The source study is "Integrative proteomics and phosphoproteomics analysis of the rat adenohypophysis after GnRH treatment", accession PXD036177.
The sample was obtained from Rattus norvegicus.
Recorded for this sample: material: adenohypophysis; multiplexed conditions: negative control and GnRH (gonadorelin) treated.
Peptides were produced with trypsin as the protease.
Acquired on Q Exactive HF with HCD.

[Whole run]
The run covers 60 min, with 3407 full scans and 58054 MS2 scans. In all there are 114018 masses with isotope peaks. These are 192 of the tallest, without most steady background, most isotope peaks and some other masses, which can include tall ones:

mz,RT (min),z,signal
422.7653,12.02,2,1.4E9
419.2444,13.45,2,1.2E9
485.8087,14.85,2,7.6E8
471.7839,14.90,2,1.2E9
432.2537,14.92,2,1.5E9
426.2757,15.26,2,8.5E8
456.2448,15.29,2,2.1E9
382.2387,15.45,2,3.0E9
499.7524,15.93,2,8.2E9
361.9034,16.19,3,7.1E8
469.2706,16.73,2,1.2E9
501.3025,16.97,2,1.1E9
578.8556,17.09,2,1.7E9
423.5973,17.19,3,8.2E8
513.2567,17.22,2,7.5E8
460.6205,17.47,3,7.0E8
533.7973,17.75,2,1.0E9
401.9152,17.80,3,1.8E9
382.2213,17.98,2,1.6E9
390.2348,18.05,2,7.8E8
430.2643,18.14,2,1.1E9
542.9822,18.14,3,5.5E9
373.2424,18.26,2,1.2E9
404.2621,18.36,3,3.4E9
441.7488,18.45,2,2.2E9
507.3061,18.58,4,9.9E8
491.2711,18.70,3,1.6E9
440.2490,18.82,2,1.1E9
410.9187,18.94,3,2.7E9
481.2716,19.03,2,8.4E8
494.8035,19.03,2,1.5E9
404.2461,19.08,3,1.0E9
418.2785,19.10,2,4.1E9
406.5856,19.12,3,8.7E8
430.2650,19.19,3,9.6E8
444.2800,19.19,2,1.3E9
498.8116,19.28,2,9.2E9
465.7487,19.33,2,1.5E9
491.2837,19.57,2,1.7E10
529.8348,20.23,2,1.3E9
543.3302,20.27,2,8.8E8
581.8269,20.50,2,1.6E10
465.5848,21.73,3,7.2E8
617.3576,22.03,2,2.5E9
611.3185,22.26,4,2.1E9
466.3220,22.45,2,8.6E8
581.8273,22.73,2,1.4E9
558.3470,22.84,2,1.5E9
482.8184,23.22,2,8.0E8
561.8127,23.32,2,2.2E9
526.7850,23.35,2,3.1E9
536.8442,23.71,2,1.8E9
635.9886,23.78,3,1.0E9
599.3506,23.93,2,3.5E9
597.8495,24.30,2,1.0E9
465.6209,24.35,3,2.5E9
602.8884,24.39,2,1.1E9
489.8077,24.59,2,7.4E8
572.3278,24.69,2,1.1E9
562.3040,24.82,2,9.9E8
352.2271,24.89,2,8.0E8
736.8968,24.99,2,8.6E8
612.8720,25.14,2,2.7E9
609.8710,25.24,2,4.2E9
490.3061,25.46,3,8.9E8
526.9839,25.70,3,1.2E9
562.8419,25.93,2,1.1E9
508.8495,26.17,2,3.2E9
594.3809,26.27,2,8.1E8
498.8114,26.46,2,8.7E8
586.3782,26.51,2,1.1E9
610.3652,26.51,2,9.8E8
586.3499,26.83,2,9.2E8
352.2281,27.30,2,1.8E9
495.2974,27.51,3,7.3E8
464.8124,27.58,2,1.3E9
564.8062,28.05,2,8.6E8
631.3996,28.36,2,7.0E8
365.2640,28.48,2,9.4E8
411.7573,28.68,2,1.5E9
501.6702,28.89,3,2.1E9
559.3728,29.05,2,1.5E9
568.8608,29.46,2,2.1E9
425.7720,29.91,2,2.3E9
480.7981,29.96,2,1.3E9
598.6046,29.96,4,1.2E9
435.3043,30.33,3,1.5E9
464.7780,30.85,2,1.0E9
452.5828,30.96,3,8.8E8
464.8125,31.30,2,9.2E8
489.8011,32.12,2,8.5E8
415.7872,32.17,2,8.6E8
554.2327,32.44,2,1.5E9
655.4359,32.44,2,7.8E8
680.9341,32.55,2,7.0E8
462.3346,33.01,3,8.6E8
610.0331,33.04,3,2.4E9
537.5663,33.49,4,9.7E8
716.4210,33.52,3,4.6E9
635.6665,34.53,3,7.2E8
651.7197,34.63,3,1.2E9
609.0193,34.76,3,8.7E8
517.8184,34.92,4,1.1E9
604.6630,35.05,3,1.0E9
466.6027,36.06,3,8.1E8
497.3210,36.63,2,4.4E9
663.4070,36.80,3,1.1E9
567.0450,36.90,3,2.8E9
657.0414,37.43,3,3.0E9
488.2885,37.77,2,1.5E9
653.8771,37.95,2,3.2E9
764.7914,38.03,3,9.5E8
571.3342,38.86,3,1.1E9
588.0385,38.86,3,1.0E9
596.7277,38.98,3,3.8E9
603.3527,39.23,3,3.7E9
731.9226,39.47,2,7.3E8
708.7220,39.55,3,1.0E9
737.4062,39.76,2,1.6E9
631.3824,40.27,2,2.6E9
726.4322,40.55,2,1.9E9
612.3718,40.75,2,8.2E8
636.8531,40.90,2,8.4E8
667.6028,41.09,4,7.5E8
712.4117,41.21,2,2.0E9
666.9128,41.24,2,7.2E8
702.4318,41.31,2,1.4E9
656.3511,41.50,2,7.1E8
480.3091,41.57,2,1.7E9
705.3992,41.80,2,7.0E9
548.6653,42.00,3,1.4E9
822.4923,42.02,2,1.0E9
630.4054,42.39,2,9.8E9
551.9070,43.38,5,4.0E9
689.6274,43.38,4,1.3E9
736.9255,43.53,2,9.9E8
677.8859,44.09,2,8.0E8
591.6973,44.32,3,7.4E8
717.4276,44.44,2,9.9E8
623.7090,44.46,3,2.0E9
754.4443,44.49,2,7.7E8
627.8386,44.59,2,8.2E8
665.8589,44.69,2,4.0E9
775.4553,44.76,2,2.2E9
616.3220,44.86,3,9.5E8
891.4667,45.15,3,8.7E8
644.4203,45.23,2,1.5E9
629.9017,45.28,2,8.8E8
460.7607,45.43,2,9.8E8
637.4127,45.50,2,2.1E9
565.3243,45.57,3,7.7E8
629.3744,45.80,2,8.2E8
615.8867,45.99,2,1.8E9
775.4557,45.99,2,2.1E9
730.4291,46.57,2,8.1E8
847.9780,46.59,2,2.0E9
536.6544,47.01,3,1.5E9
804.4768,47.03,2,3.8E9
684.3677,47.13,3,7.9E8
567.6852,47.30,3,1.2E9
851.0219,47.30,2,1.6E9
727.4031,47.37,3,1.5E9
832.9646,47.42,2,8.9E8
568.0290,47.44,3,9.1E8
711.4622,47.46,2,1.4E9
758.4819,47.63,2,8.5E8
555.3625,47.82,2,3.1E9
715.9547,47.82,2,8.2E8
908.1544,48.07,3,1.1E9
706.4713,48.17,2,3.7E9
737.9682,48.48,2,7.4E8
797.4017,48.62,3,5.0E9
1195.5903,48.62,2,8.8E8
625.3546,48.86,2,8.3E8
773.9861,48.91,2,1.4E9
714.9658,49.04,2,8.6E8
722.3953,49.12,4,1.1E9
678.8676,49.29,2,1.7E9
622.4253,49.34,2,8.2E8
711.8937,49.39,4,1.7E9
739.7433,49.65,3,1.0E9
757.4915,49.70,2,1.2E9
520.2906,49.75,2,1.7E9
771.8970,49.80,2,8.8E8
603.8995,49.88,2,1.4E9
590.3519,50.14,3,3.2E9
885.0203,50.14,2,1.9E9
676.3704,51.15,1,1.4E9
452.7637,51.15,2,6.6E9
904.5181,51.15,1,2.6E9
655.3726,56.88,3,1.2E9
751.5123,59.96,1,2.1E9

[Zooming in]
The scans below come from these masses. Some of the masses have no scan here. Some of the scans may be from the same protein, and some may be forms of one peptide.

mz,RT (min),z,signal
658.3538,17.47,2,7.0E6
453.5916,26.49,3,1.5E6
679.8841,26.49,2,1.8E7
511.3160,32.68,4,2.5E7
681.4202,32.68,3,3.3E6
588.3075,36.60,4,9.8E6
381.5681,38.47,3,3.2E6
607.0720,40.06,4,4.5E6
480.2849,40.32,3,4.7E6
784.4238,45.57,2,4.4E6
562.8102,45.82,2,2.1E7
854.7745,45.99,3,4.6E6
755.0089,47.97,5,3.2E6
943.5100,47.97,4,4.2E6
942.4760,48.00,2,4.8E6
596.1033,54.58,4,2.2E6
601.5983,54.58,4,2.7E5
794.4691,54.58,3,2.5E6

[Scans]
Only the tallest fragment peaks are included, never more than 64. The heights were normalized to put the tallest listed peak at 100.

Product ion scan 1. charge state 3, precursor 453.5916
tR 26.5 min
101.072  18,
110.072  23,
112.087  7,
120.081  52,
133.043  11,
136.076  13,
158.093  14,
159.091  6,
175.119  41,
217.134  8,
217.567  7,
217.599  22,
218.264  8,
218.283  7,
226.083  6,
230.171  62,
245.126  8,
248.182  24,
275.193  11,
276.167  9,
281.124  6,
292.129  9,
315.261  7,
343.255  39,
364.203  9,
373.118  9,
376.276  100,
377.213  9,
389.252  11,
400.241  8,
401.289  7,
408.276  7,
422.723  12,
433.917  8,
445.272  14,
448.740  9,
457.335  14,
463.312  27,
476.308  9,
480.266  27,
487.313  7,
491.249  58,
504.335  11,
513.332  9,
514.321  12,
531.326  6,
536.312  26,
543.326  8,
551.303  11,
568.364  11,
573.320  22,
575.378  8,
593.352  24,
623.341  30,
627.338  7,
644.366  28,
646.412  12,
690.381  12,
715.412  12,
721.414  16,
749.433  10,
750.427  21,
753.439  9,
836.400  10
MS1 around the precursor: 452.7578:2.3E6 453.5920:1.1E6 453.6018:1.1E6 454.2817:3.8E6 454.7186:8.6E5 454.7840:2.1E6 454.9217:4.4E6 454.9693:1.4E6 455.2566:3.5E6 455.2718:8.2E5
Proposed sequence: (+229.16)-QSAGAANELLR
Probability correct: 0.90
Other contenders: none found
From: NBAS subunit of NRZ tethering complex (Nbas, F1M0U5)
Fragment ions:
* 101.072 = Q immonium
* 112.087 = R-17 immonium
* 158.093 = y1-17
* 175.119 = y1
* 230.171 = whole tag
* 401.289 = y3
* 573.320 = b4
* 627.338 = b5-17
* 715.412 = y6

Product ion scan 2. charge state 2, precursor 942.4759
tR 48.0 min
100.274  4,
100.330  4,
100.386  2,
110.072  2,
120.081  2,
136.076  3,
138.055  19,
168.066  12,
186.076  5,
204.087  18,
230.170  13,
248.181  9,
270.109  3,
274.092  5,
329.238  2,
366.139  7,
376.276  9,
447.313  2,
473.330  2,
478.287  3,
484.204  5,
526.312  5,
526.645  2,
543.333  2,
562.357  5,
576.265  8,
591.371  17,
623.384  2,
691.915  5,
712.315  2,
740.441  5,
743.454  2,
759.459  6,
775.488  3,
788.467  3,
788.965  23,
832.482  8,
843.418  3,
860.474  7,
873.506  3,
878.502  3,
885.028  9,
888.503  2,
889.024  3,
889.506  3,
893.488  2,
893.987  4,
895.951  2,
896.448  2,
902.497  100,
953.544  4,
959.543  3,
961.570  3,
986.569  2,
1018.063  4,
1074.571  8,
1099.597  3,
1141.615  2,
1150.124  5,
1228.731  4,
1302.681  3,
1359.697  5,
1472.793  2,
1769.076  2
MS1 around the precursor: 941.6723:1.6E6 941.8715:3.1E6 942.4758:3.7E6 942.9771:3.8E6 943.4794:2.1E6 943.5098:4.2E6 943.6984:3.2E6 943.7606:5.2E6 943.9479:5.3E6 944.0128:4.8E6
Proposed sequence: (+229.16)-FTLPGDVDLDGITYE
Probability correct: 0.80
Other contenders: none found
From: NBAS subunit of NRZ tethering complex (Nbas, F1M0U5), if the peptide is right
Fragment ions:
* 120.081 = F immonium
* 136.076 = Y immonium
* 230.170 = whole tag
* 478.287 = b2
* 591.371 = b3
* 832.482 = a6
* 860.474 = b6
* 959.543 = b7
* 1074.571 = b8
* 1302.681 = b10
* 1359.697 = b11
* 1472.793 = b12

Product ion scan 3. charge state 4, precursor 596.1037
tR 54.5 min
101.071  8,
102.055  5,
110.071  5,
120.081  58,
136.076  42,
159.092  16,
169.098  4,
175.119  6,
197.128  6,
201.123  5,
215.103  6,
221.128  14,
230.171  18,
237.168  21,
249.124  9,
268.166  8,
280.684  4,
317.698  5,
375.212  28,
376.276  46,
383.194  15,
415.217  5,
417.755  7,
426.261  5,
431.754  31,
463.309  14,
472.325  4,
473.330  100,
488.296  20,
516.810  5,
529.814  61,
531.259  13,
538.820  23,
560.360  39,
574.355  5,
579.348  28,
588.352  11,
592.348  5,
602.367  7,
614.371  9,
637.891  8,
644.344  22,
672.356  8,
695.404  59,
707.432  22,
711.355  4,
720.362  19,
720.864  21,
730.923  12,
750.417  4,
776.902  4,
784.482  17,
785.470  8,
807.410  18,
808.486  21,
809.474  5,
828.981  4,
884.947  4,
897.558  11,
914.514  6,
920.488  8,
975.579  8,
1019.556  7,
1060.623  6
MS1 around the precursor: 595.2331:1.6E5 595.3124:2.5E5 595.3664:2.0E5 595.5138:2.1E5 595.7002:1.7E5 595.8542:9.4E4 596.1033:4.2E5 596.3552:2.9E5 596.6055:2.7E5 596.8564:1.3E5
Proposed sequence: (+229.16)-LGPHDLITVVDAITFSPK(+229.16)
Probability correct: 0.99
Other contenders: none found
From: NBAS subunit of NRZ tethering complex (Nbas, F1M0U5)
Fragment ions:
* 110.071 = H immonium
* 120.081 = F immonium
* 201.123 = int TV
* 215.103 = int VD
* 221.128 = int TF-28
* 230.171 = whole tag
* 237.168 = y2^2
* 249.124 = int TF
* 280.684 = y3^2
* 317.698 = b4^2
* 375.212 = b5^2
* 376.276 = y1
* 415.217 = int TVVD
* 431.754 = b6^2
* 473.330 = y2
* 488.296 = b7^2
* 529.814 = b8-18^2
* 538.820 = b8^2
* 560.360 = y3
* 579.348 = b9-18^2
* 588.352 = b9^2
* 637.891 = b10^2
* 695.404 = b11^2
* 707.432 = y4
* 730.923 = b12^2
* 808.486 = y5
* 828.981 = b14-18^2
* 975.579 = b7

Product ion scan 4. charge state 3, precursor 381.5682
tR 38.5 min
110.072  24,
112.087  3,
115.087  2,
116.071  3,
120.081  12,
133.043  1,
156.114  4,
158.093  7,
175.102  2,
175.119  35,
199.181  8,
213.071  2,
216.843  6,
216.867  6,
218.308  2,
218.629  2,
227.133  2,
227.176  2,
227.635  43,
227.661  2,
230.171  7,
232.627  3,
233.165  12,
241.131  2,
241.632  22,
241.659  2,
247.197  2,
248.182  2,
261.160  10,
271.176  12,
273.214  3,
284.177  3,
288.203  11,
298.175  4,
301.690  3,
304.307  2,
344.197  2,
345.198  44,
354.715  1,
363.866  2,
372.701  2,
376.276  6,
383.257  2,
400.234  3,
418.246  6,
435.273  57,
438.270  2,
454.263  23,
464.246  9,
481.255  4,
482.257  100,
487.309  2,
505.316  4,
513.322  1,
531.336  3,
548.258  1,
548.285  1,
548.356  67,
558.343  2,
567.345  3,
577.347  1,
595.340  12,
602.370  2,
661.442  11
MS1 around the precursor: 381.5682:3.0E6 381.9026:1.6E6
Proposed sequence: (+229.16)-DHLLFLR
Probability correct: 0.99
Other contenders: none found
From: NBAS subunit of NRZ tethering complex (Nbas, F1M0U5)
Fragment ions:
* 110.072 = H immonium
* 112.087 = R-17 immonium
* 120.081 = F immonium
* 158.093 = y1-17
* 175.119 = y1
* 199.181 = int LL-28
* 227.176 = int LL
* 230.171 = whole tag
* 232.627 = b2-18^2
* 233.165 = int LF-28
* 241.632 = b2^2
* 261.160 = int LF
* 271.176 = y2-17
* 288.203 = y2
* 298.175 = b3^2
* 345.198 = b1
* 354.715 = b4^2
* 418.246 = y3-17
* 435.273 = y3
* 454.263 = a2
* 464.246 = b2-18
* 482.257 = b2
* 548.356 = y4
* 567.345 = a3
* 595.340 = b3
* 661.442 = y5

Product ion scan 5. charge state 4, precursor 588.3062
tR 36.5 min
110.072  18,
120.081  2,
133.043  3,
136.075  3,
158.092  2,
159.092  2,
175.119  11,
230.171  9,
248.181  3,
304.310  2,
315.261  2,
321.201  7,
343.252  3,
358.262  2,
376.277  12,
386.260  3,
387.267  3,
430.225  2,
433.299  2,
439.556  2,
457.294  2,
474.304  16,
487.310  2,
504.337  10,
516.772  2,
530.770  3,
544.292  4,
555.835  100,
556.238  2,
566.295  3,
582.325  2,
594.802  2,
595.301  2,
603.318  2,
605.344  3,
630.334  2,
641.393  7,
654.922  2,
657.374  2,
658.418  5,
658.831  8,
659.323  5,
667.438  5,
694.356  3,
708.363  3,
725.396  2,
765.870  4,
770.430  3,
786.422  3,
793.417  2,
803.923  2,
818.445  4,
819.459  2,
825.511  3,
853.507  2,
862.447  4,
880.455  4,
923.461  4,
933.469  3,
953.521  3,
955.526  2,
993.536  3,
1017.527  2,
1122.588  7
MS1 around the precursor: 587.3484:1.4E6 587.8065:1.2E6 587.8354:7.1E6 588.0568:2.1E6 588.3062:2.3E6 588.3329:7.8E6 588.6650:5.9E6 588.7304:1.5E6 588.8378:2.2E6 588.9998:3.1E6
Proposed sequence: (+229.16)-AQDIEHHAGQVDC(+57.02)ALSLVR picked at isotope +2
Probability correct: 0.99
Other contenders: none found
From: NBAS subunit of NRZ tethering complex (Nbas, F1M0U5)
Fragment ions:
* 110.072 = H immonium
* 133.043 = C(cam) immonium
* 158.092 = y1-17
* 175.119 = y1
* 230.171 = whole tag
* 321.201 = y6-17^2
* 387.267 = y3
* 439.556 = b10^3
* 474.304 = y4
* 516.772 = y9^2
* 530.770 = b7^2
* 544.292 = b3
* 566.295 = b8^2
* 594.802 = b9^2
* 595.301 = b9^2 isotope
* 641.393 = y6-17
* 657.374 = b4
* 658.418 = y6
* 658.831 = b10^2
* 708.363 = b11^2
* 765.870 = b12^2
* 786.422 = b5
* 818.445 = y7
* 923.461 = b6
* 933.469 = y8

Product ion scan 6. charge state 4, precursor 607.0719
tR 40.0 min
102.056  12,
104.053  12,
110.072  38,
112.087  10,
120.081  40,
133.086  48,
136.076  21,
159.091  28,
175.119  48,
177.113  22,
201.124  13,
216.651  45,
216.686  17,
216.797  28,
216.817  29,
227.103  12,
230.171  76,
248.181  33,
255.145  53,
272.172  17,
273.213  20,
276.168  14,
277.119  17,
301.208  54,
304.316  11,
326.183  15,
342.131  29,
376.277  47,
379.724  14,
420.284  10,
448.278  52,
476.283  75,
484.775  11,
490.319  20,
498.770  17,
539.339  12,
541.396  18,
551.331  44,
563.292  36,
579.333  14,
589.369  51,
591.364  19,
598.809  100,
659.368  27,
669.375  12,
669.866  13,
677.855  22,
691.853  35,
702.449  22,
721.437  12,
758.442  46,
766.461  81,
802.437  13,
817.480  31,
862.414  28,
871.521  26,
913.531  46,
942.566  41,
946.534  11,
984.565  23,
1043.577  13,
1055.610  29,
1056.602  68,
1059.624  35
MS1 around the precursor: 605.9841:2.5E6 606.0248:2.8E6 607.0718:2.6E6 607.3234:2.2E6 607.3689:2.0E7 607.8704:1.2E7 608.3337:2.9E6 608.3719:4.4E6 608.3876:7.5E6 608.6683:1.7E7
Proposed sequence: (+229.16)-HVAQHGHEAWPEDLLSLTR
Probability correct: 0.99
Other contenders: none found
From: NBAS subunit of NRZ tethering complex (Nbas, F1M0U5)
Fragment ions:
* 102.056 = E immonium
* 110.072 = H immonium
* 112.087 = R-17 immonium
* 159.091 = W immonium
* 175.119 = y1
* 230.171 = whole tag
* 276.168 = y2
* 342.131 = int PED
* 476.283 = y4
* 498.770 = b7^2
* 563.292 = b8^2
* 589.369 = y5
* 598.809 = b9^2
* 691.853 = b10^2
* 702.449 = y6
* 817.480 = y7
* 862.414 = b13^2
* 946.534 = y8
* 1043.577 = y9
Likely co-fragmented peptide: (+229.16)-AFPNVIAPR, 2+, precursor 607.37. Ions: y2 272.172, b2 448.278, b4 659.368, b5 758.442, y7 766.461, b6 871.521, y8 913.531, b7 942.566

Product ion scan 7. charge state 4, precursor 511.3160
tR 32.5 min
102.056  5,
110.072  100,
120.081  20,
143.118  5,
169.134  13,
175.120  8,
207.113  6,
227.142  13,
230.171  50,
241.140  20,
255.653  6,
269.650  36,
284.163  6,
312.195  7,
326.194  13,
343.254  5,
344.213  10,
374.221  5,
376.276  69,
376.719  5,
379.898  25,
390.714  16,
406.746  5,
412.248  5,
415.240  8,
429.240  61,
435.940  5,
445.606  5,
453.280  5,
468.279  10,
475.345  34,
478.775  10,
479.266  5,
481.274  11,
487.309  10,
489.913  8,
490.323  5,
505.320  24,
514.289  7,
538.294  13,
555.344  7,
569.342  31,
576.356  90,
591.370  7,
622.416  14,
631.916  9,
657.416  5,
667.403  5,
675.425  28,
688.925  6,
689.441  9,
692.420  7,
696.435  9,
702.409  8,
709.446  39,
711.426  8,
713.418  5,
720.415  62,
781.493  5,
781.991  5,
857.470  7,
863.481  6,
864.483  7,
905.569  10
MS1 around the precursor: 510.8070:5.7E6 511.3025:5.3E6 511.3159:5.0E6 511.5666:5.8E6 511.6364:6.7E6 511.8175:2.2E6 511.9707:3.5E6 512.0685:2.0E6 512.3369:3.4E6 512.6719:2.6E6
Proposed sequence: (+229.16)-NHGLEK(+229.16)PVSFVK(+229.16)
Probability correct: 0.99
Other contenders: none found
From: NBAS subunit of NRZ tethering complex (Nbas, F1M0U5)
Fragment ions:
* 102.056 = E immonium
* 110.072 = H immonium
* 120.081 = F immonium
* 230.171 = whole tag
* 241.140 = b2^2
* 269.650 = b3^2
* 284.163 = int PVS
* 326.194 = b4^2
* 344.213 = b1
* 376.276 = y1
* 379.898 = b6^3
* 390.714 = b5^2
* 412.248 = b7^3
* 475.345 = y2
* 481.274 = b2
* 487.309 = int EK(+229.16)
* 538.294 = b3
* 569.342 = b6^2
* 622.416 = y3
* 631.916 = y7^2
* 657.416 = int GLEK(+229.16)
* 667.403 = b8^2
* 692.420 = y4-17
* 696.435 = y8^2
* 702.409 = b9-17^2
* 709.446 = y4
* 781.493 = y10^2
* 781.991 = y10^2 isotope
* 905.569 = y6

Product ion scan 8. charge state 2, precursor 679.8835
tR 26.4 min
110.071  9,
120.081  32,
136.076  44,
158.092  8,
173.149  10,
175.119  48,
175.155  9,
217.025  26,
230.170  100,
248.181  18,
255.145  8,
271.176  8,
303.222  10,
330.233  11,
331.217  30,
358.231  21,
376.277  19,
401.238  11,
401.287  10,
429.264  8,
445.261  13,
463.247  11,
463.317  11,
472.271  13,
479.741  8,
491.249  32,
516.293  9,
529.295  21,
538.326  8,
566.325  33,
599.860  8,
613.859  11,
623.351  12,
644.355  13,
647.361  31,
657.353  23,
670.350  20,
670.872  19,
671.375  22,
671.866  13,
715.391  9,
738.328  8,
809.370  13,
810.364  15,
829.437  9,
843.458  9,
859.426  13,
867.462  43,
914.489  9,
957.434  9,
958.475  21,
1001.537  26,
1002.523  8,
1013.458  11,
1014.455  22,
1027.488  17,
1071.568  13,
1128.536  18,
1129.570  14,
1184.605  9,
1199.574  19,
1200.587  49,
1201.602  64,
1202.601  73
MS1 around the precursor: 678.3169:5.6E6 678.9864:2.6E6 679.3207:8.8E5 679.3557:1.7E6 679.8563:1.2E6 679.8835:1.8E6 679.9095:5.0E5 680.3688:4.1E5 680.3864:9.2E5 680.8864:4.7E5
Proposed sequence: (+229.16)-QSAGAANELLR
Probability correct: 0.99
Other contenders: none found
From: NBAS subunit of NRZ tethering complex (Nbas, F1M0U5)
Fragment ions:
* 158.092 = y1-17
* 175.119 = y1
* 230.170 = whole tag
* 271.176 = y2-17
* 330.233 = a1
* 358.231 = b1
* 401.287 = y3
* 445.261 = b2
* 516.293 = b3
* 644.355 = b5
* 670.872 = p-18^2
* 671.375 = p-17^2
* 715.391 = b6
* 829.437 = b7
* 843.458 = y8
* 914.489 = y9
* 958.475 = b8
* 1001.537 = y10
* 1071.568 = b9

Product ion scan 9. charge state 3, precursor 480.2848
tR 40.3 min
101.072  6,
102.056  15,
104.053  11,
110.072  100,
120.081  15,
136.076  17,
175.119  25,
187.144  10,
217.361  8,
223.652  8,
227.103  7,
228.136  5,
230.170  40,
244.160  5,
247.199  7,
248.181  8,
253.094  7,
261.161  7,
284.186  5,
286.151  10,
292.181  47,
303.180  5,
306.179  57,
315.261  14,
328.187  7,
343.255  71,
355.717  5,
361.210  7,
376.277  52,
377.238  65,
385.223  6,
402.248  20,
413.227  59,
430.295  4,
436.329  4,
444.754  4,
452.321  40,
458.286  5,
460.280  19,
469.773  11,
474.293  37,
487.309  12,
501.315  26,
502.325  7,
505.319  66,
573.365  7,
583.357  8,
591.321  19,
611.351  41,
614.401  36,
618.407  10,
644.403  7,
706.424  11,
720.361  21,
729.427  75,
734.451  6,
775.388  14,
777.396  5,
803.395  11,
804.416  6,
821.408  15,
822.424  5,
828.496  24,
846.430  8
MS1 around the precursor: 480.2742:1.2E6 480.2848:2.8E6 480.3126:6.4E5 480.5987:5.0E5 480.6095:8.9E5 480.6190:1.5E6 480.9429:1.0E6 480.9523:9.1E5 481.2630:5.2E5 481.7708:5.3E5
Proposed sequence: (+229.16)-FPHVDLVVQR
Probability correct: 0.99
Other contenders: none found
From: Protein Niban 1 (Niban1, Q9ESN0)
Fragment ions:
* 101.072 = Q immonium
* 110.072 = H immonium
* 120.081 = F immonium
* 175.119 = y1
* 228.136 = int VQ
* 230.170 = whole tag
* 286.151 = y2-17
* 303.180 = y2
* 306.179 = b3^2
* 328.187 = int VDL
* 355.717 = b4^2
* 377.238 = b1
* 385.223 = y3-17
* 402.248 = y3
* 413.227 = b5^2
* 469.773 = b6^2
* 474.293 = b2
* 501.315 = y4
* 583.357 = a3
* 611.351 = b3
* 614.401 = y5
* 729.427 = y6
* 828.496 = y7

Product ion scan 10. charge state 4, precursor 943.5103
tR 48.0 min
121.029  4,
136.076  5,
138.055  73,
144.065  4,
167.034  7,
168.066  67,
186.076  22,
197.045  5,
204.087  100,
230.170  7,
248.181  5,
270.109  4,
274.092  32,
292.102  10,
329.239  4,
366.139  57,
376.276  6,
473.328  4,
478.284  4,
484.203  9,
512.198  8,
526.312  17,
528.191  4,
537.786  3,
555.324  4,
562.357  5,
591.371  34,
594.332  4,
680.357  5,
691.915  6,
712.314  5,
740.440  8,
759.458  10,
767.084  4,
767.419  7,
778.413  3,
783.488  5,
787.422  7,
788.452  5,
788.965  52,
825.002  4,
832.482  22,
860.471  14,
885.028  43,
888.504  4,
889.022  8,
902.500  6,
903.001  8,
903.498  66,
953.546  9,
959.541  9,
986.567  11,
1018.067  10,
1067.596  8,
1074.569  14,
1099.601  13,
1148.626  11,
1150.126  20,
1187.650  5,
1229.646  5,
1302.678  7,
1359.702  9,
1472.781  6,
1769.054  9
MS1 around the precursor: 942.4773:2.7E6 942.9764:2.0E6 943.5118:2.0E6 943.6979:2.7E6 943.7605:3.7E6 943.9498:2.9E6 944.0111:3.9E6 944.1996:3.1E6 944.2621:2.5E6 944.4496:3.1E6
Proposed sequence: (+229.16)-FTLPGDVDLDGITYEELSPPHK(+229.16)EPAQSK(+229.16)
Probability correct: 0.99
Other contenders: none found
From: NBAS subunit of NRZ tethering complex (Nbas, F1M0U5)
Fragment ions:
* 136.076 = Y immonium
* 230.170 = whole tag
* 270.109 = int PGD
* 376.276 = y1
* 478.284 = b2
* 484.203 = int PGDVD
* 526.312 = y10^3
* 555.324 = y11^3
* 591.371 = b3
* 691.915 = y8^2
* 740.440 = y9^2
* 759.458 = y5
* 767.084 = y16^3
* 767.419 = y16^3 isotope
* 788.965 = y10^2
* 832.482 = y11^2
* 860.471 = b6
* 888.504 = y6
* 889.022 = y12^2
* 953.546 = y13^2
* 959.541 = b7
* 1018.067 = y14^2
* 1074.569 = b8
* 1099.601 = y15^2
* 1150.126 = y16^2
* 1187.650 = b9
* 1302.678 = b10
* 1359.702 = b11
* 1472.781 = b12

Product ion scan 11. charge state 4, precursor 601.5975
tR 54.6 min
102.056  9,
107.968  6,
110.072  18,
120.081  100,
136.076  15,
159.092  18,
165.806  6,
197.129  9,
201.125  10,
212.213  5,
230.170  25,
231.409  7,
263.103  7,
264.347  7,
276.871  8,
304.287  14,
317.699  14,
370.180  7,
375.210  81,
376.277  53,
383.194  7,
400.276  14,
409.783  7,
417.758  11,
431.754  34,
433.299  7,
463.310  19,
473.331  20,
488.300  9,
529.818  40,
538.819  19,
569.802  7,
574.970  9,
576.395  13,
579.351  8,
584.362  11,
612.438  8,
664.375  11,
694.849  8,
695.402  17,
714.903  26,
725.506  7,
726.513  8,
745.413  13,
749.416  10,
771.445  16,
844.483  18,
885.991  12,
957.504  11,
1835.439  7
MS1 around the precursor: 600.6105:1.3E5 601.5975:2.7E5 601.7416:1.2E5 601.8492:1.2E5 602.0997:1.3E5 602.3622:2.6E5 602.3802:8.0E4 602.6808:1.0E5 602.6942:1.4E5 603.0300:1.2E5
Proposed sequence: (+229.16)-LGPHDLITVVDAITFSPK(+229.16) + a sodium ion in place of a proton (+21.982 Da) (site open)
Probability correct: 0.40
Other contenders: none found
From: NBAS subunit of NRZ tethering complex (Nbas, F1M0U5), if the peptide is right
Fragment ions:
* 110.072 = H immonium
* 120.081 = F immonium
* 201.125 = int TV
* 230.170 = whole tag
* 317.699 = b4^2
* 375.210 = b5^2
* 376.277 = y1
* 400.276 = b2
* 431.754 = b6^2
* 473.331 = y2
* 488.300 = b7^2
* 529.818 = b8-18^2
* 538.819 = b8^2
* 579.351 = b9-18^2
* 664.375 = y10^2
* 714.903 = y11^2
* 749.416 = b5
* 771.445 = y12^2
* 844.483 = b6-18

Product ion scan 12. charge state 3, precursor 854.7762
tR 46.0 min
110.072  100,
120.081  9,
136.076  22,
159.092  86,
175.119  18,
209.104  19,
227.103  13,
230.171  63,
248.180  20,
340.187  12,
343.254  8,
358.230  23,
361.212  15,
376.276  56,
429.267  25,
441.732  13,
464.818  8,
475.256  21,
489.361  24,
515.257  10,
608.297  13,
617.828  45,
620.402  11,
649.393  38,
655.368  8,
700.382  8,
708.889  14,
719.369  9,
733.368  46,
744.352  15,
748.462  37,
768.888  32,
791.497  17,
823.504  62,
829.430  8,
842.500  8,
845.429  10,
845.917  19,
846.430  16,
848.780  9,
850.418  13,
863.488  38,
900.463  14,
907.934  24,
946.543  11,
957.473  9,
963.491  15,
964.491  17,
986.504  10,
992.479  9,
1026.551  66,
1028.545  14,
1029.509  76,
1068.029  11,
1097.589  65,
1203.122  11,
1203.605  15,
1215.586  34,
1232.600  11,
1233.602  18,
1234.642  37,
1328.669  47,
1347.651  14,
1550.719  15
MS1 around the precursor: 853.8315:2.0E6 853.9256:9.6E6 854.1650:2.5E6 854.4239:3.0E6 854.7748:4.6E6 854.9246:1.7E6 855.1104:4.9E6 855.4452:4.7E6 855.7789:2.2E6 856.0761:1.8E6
Proposed sequence: (+229.16)-QAPESSAEWLHAYDVC(+57.02)LK(+229.16)
Probability correct: 0.99
Other contenders: none found
From: NBAS subunit of NRZ tethering complex (Nbas, F1M0U5)
Fragment ions:
* 110.072 = H immonium
* 136.076 = Y immonium
* 159.092 = W immonium
* 209.104 = int HA
* 227.103 = int PE
* 230.171 = whole tag
* 358.230 = b1
* 376.276 = y1
* 429.267 = b2
* 489.361 = y2
* 617.828 = y8^2
* 649.393 = y3
* 655.368 = b4
* 733.368 = b11^2
* 748.462 = y4
* 768.888 = b12^2
* 829.430 = b6
* 848.780 = p-18^3
* 850.418 = b13^2
* 863.488 = y5
* 900.463 = b7
* 907.934 = b14^2
* 957.473 = b15^2
* 1026.551 = y6
* 1029.509 = b8
* 1097.589 = y7
* 1215.586 = b9
* 1234.642 = y8
* 1328.669 = b10

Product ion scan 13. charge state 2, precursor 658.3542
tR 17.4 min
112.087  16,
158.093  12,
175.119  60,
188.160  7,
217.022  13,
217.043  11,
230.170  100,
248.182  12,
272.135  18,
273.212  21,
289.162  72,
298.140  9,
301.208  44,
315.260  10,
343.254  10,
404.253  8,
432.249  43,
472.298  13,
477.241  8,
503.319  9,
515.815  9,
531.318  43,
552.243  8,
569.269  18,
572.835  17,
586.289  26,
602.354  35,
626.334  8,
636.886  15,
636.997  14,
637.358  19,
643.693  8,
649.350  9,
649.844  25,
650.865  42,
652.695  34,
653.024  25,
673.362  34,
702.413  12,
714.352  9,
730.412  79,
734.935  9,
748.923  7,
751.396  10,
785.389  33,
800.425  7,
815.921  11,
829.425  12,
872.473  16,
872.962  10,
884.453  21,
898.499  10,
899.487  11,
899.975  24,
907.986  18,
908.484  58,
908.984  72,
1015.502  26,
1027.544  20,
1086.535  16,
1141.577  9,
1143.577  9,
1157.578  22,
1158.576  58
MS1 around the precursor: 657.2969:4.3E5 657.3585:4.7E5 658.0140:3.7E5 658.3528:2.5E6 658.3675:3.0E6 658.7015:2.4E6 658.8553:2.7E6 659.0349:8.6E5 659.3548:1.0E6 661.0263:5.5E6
Proposed sequence: (+229.16)-AMVAQPAENR
Probability correct: 0.99
Other contenders: none found
From: Protein Niban 1 (Niban1, Q9ESN0)
Fragment ions:
* 112.087 = R-17 immonium
* 158.093 = y1-17
* 175.119 = y1
* 230.170 = whole tag
* 272.135 = y2-17
* 273.212 = a1
* 289.162 = y2
* 298.140 = int PAE
* 301.208 = b1
* 404.253 = a2
* 432.249 = b2
* 503.319 = a3
* 531.318 = b3
* 569.269 = y5-17
* 586.289 = y5
* 602.354 = b4
* 649.350 = p-18^2
* 649.844 = p-17^2
* 702.413 = a5
* 714.352 = y6
* 730.412 = b5
* 785.389 = y7
* 884.453 = y8
* 898.499 = b7
* 1015.502 = y9
* 1027.544 = b8
* 1141.577 = b9

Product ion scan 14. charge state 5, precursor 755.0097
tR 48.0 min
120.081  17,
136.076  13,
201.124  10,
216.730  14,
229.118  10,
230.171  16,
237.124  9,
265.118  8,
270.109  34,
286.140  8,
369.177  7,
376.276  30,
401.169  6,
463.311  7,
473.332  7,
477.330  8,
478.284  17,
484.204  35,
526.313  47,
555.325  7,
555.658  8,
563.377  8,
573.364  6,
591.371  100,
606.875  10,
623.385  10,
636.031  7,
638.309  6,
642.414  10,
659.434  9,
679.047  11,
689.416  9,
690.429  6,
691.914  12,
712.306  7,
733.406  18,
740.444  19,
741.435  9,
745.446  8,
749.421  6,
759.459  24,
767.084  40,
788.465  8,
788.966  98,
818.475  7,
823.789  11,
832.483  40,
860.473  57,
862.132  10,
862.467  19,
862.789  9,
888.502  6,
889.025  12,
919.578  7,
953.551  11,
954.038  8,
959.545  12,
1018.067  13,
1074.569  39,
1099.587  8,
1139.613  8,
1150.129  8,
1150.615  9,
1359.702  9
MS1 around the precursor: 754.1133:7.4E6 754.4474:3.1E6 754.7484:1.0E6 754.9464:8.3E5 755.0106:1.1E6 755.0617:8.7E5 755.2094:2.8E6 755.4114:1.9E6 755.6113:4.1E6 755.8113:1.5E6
Same neutral mass as scan 10, in a different charge state and at about the same time. Shared peaks include scan 10's y10^3, y11^2, y11^3, y12^2, y13^2, y14^2, y16^2 and y16^3.
Proposed sequence: (+229.16)-FTLPGDVDLDGITYEELSPPHK(+229.16)EPAQSK(+229.16)
Probability correct: 0.99
Other contenders: none found
From: NBAS subunit of NRZ tethering complex (Nbas, F1M0U5)
Fragment ions:
* 120.081 = F immonium
* 136.076 = Y immonium
* 201.124 = int LS
* 229.118 = int DL
* 230.171 = whole tag
* 237.124 = int TY-28
* 265.118 = int TY
* 270.109 = int PGD
* 286.140 = int LDG
* 369.177 = int PGDV
* 376.276 = y1
* 401.169 = int DLDG
* 463.311 = y2
* 478.284 = b2
* 484.204 = int PGDVD
* 526.313 = y10^3
* 555.325 = y11^3
* 555.658 = y11^3 isotope
* 563.377 = a3
* 573.364 = b3-18
* 591.371 = b3
* 623.385 = y7^2
* 636.031 = y13^3
* 679.047 = y14^3
* 691.914 = y8^2
* 733.406 = y15^3
* 740.444 = y9^2
* 745.446 = b5
* 759.459 = y5
* 767.084 = y16^3
* 788.966 = y10^2
* 818.475 = int PPHK(+229.16)E
* 823.789 = y18^3
* 832.483 = y11^2
* 860.473 = b6
* 862.132 = y19^3
* 862.467 = y19^3 isotope
* 888.502 = y6
* 889.025 = y12^2
* 953.551 = y13^2
* 959.545 = b7
* 1018.067 = y14^2
* 1074.569 = b8
* 1150.129 = y16^2
* 1359.702 = b11

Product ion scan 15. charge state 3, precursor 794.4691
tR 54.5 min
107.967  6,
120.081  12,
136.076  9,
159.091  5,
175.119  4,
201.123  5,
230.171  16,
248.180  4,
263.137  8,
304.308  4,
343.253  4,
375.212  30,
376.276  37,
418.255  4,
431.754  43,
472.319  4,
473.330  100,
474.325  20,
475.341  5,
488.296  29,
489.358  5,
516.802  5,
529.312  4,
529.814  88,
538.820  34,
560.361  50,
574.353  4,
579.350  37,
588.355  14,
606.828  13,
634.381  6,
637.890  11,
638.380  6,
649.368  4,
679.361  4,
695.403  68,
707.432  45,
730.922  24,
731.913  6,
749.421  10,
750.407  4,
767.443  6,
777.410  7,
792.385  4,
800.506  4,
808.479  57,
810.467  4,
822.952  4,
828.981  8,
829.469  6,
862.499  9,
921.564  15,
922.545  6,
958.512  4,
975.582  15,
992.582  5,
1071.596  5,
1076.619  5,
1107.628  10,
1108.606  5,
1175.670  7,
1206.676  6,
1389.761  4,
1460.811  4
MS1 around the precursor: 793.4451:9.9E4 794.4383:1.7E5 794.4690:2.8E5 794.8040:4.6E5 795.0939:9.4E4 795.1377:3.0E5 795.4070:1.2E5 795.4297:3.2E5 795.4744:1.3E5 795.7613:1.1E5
Same neutral mass as scan 3, in a different charge state and at about the same time. Shared peaks include scan 3's b10^2, b11^2, b12^2, y1, y2, y3, y4 and y5.
Proposed sequence: (+229.16)-LGPHDLITVVDAITFSPK(+229.16)
Probability correct: 0.99
Other contenders: none found
From: NBAS subunit of NRZ tethering complex (Nbas, F1M0U5)
Fragment ions:
* 120.081 = F immonium
* 201.123 = int TV
* 230.171 = whole tag
* 343.253 = b1
* 375.212 = b5^2
* 376.276 = y1
* 431.754 = b6^2
* 473.330 = y2
* 488.296 = b7^2
* 529.814 = b8-18^2
* 538.820 = b8^2
* 560.361 = y3
* 579.350 = b9-18^2
* 588.355 = b9^2
* 634.381 = b4
* 637.890 = b10^2
* 695.403 = b11^2
* 707.432 = y4
* 730.922 = b12^2
* 749.421 = b5
* 808.479 = y5
* 828.981 = b14-18^2
* 862.499 = b6
* 921.564 = y6
* 975.582 = b7
* 1107.628 = y8

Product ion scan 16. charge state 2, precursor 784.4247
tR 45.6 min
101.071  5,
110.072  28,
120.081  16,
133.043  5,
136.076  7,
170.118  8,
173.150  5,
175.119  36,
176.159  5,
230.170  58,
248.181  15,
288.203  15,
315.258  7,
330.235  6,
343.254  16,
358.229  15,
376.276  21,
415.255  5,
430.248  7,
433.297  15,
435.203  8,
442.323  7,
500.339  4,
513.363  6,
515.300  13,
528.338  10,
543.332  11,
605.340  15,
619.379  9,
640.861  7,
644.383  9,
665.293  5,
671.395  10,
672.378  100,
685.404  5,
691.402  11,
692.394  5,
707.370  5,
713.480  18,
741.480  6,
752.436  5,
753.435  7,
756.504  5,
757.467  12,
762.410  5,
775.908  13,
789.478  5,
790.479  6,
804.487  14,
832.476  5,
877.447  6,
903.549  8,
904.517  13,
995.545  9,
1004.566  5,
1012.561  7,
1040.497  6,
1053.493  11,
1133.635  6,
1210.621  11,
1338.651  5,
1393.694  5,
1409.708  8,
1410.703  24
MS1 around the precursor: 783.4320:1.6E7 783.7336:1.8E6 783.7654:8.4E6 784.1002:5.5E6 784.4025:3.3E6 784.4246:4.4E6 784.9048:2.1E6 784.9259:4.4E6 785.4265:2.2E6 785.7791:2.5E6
Proposed sequence: (+229.16)-QGLYLVTEMER
Probability correct: 0.99
Other contenders: none found
From: NBAS subunit of NRZ tethering complex (Nbas, F1M0U5)
Fragment ions:
* 101.071 = Q immonium
* 136.076 = Y immonium
* 175.119 = y1
* 230.170 = whole tag
* 330.235 = a1
* 358.229 = b1
* 415.255 = b2
* 435.203 = y3
* 500.339 = a3
* 528.338 = b3
* 665.293 = y5
* 691.402 = b4
* 775.908 = p-17^2
* 804.487 = b5
* 877.447 = y7
* 903.549 = b6
* 1040.497 = y8
* 1133.635 = b8
* 1210.621 = y10

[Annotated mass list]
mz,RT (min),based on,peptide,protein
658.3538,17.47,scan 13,(+229.16)-AMVAQPAENR,Niban1
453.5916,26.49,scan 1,(+229.16)-QSAGAANELLR,Nbas
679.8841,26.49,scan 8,(+229.16)-QSAGAANELLR,Nbas
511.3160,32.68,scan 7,(+229.16)-NHGLEK(+229.16)PVSFVK(+229.16),Nbas
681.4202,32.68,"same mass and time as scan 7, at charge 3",(+229.16)-NHGLEK(+229.16)PVSFVK(+229.16),Nbas
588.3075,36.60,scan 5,(+229.16)-AQDIEHHAGQVDC(+57.02)ALSLVR picked at isotope +2,Nbas
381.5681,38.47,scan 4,(+229.16)-DHLLFLR,Nbas
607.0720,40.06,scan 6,(+229.16)-HVAQHGHEAWPEDLLSLTR,Nbas
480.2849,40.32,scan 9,(+229.16)-FPHVDLVVQR,Niban1
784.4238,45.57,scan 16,(+229.16)-QGLYLVTEMER,Nbas
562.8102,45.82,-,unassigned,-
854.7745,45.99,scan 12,(+229.16)-QAPESSAEWLHAYDVC(+57.02)LK(+229.16),Nbas
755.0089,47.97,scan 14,(+229.16)-FTLPGDVDLDGITYEELSPPHK(+229.16)EPAQSK(+229.16),Nbas
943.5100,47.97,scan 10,(+229.16)-FTLPGDVDLDGITYEELSPPHK(+229.16)EPAQSK(+229.16),Nbas
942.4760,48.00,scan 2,(+229.16)-FTLPGDVDLDGITYE (uncertain),"Nbas, if the peptide is right"
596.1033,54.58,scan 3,(+229.16)-LGPHDLITVVDAITFSPK(+229.16),Nbas
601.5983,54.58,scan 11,(+229.16)-LGPHDLITVVDAITFSPK(+229.16) with a sodium ion in place of a proton (+21.982 Da); the site is not settled (only a guess),"Nbas, if the peptide is right"
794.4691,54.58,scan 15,(+229.16)-LGPHDLITVVDAITFSPK(+229.16),Nbas

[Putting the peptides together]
- Scans 1, 3, 4, 5, 6, 7, 8, 10, 12, 14, 15 and 16: 9 peptides of NBAS subunit of NRZ tethering complex (Nbas, F1M0U5). These scans cover residues 92-98, 525-535, 661-688, 884-902, 979-989, 1086-1097, 1634-1652, 1887-1904 and 1909-1926 of its 2393 residues. Scans 2 and 11 may belong here too.
- Scans 9 and 13: 2 peptides of Protein Niban 1 (Niban1, Q9ESN0). These scans cover residues 328-337 and 428-437 of its 937 residues.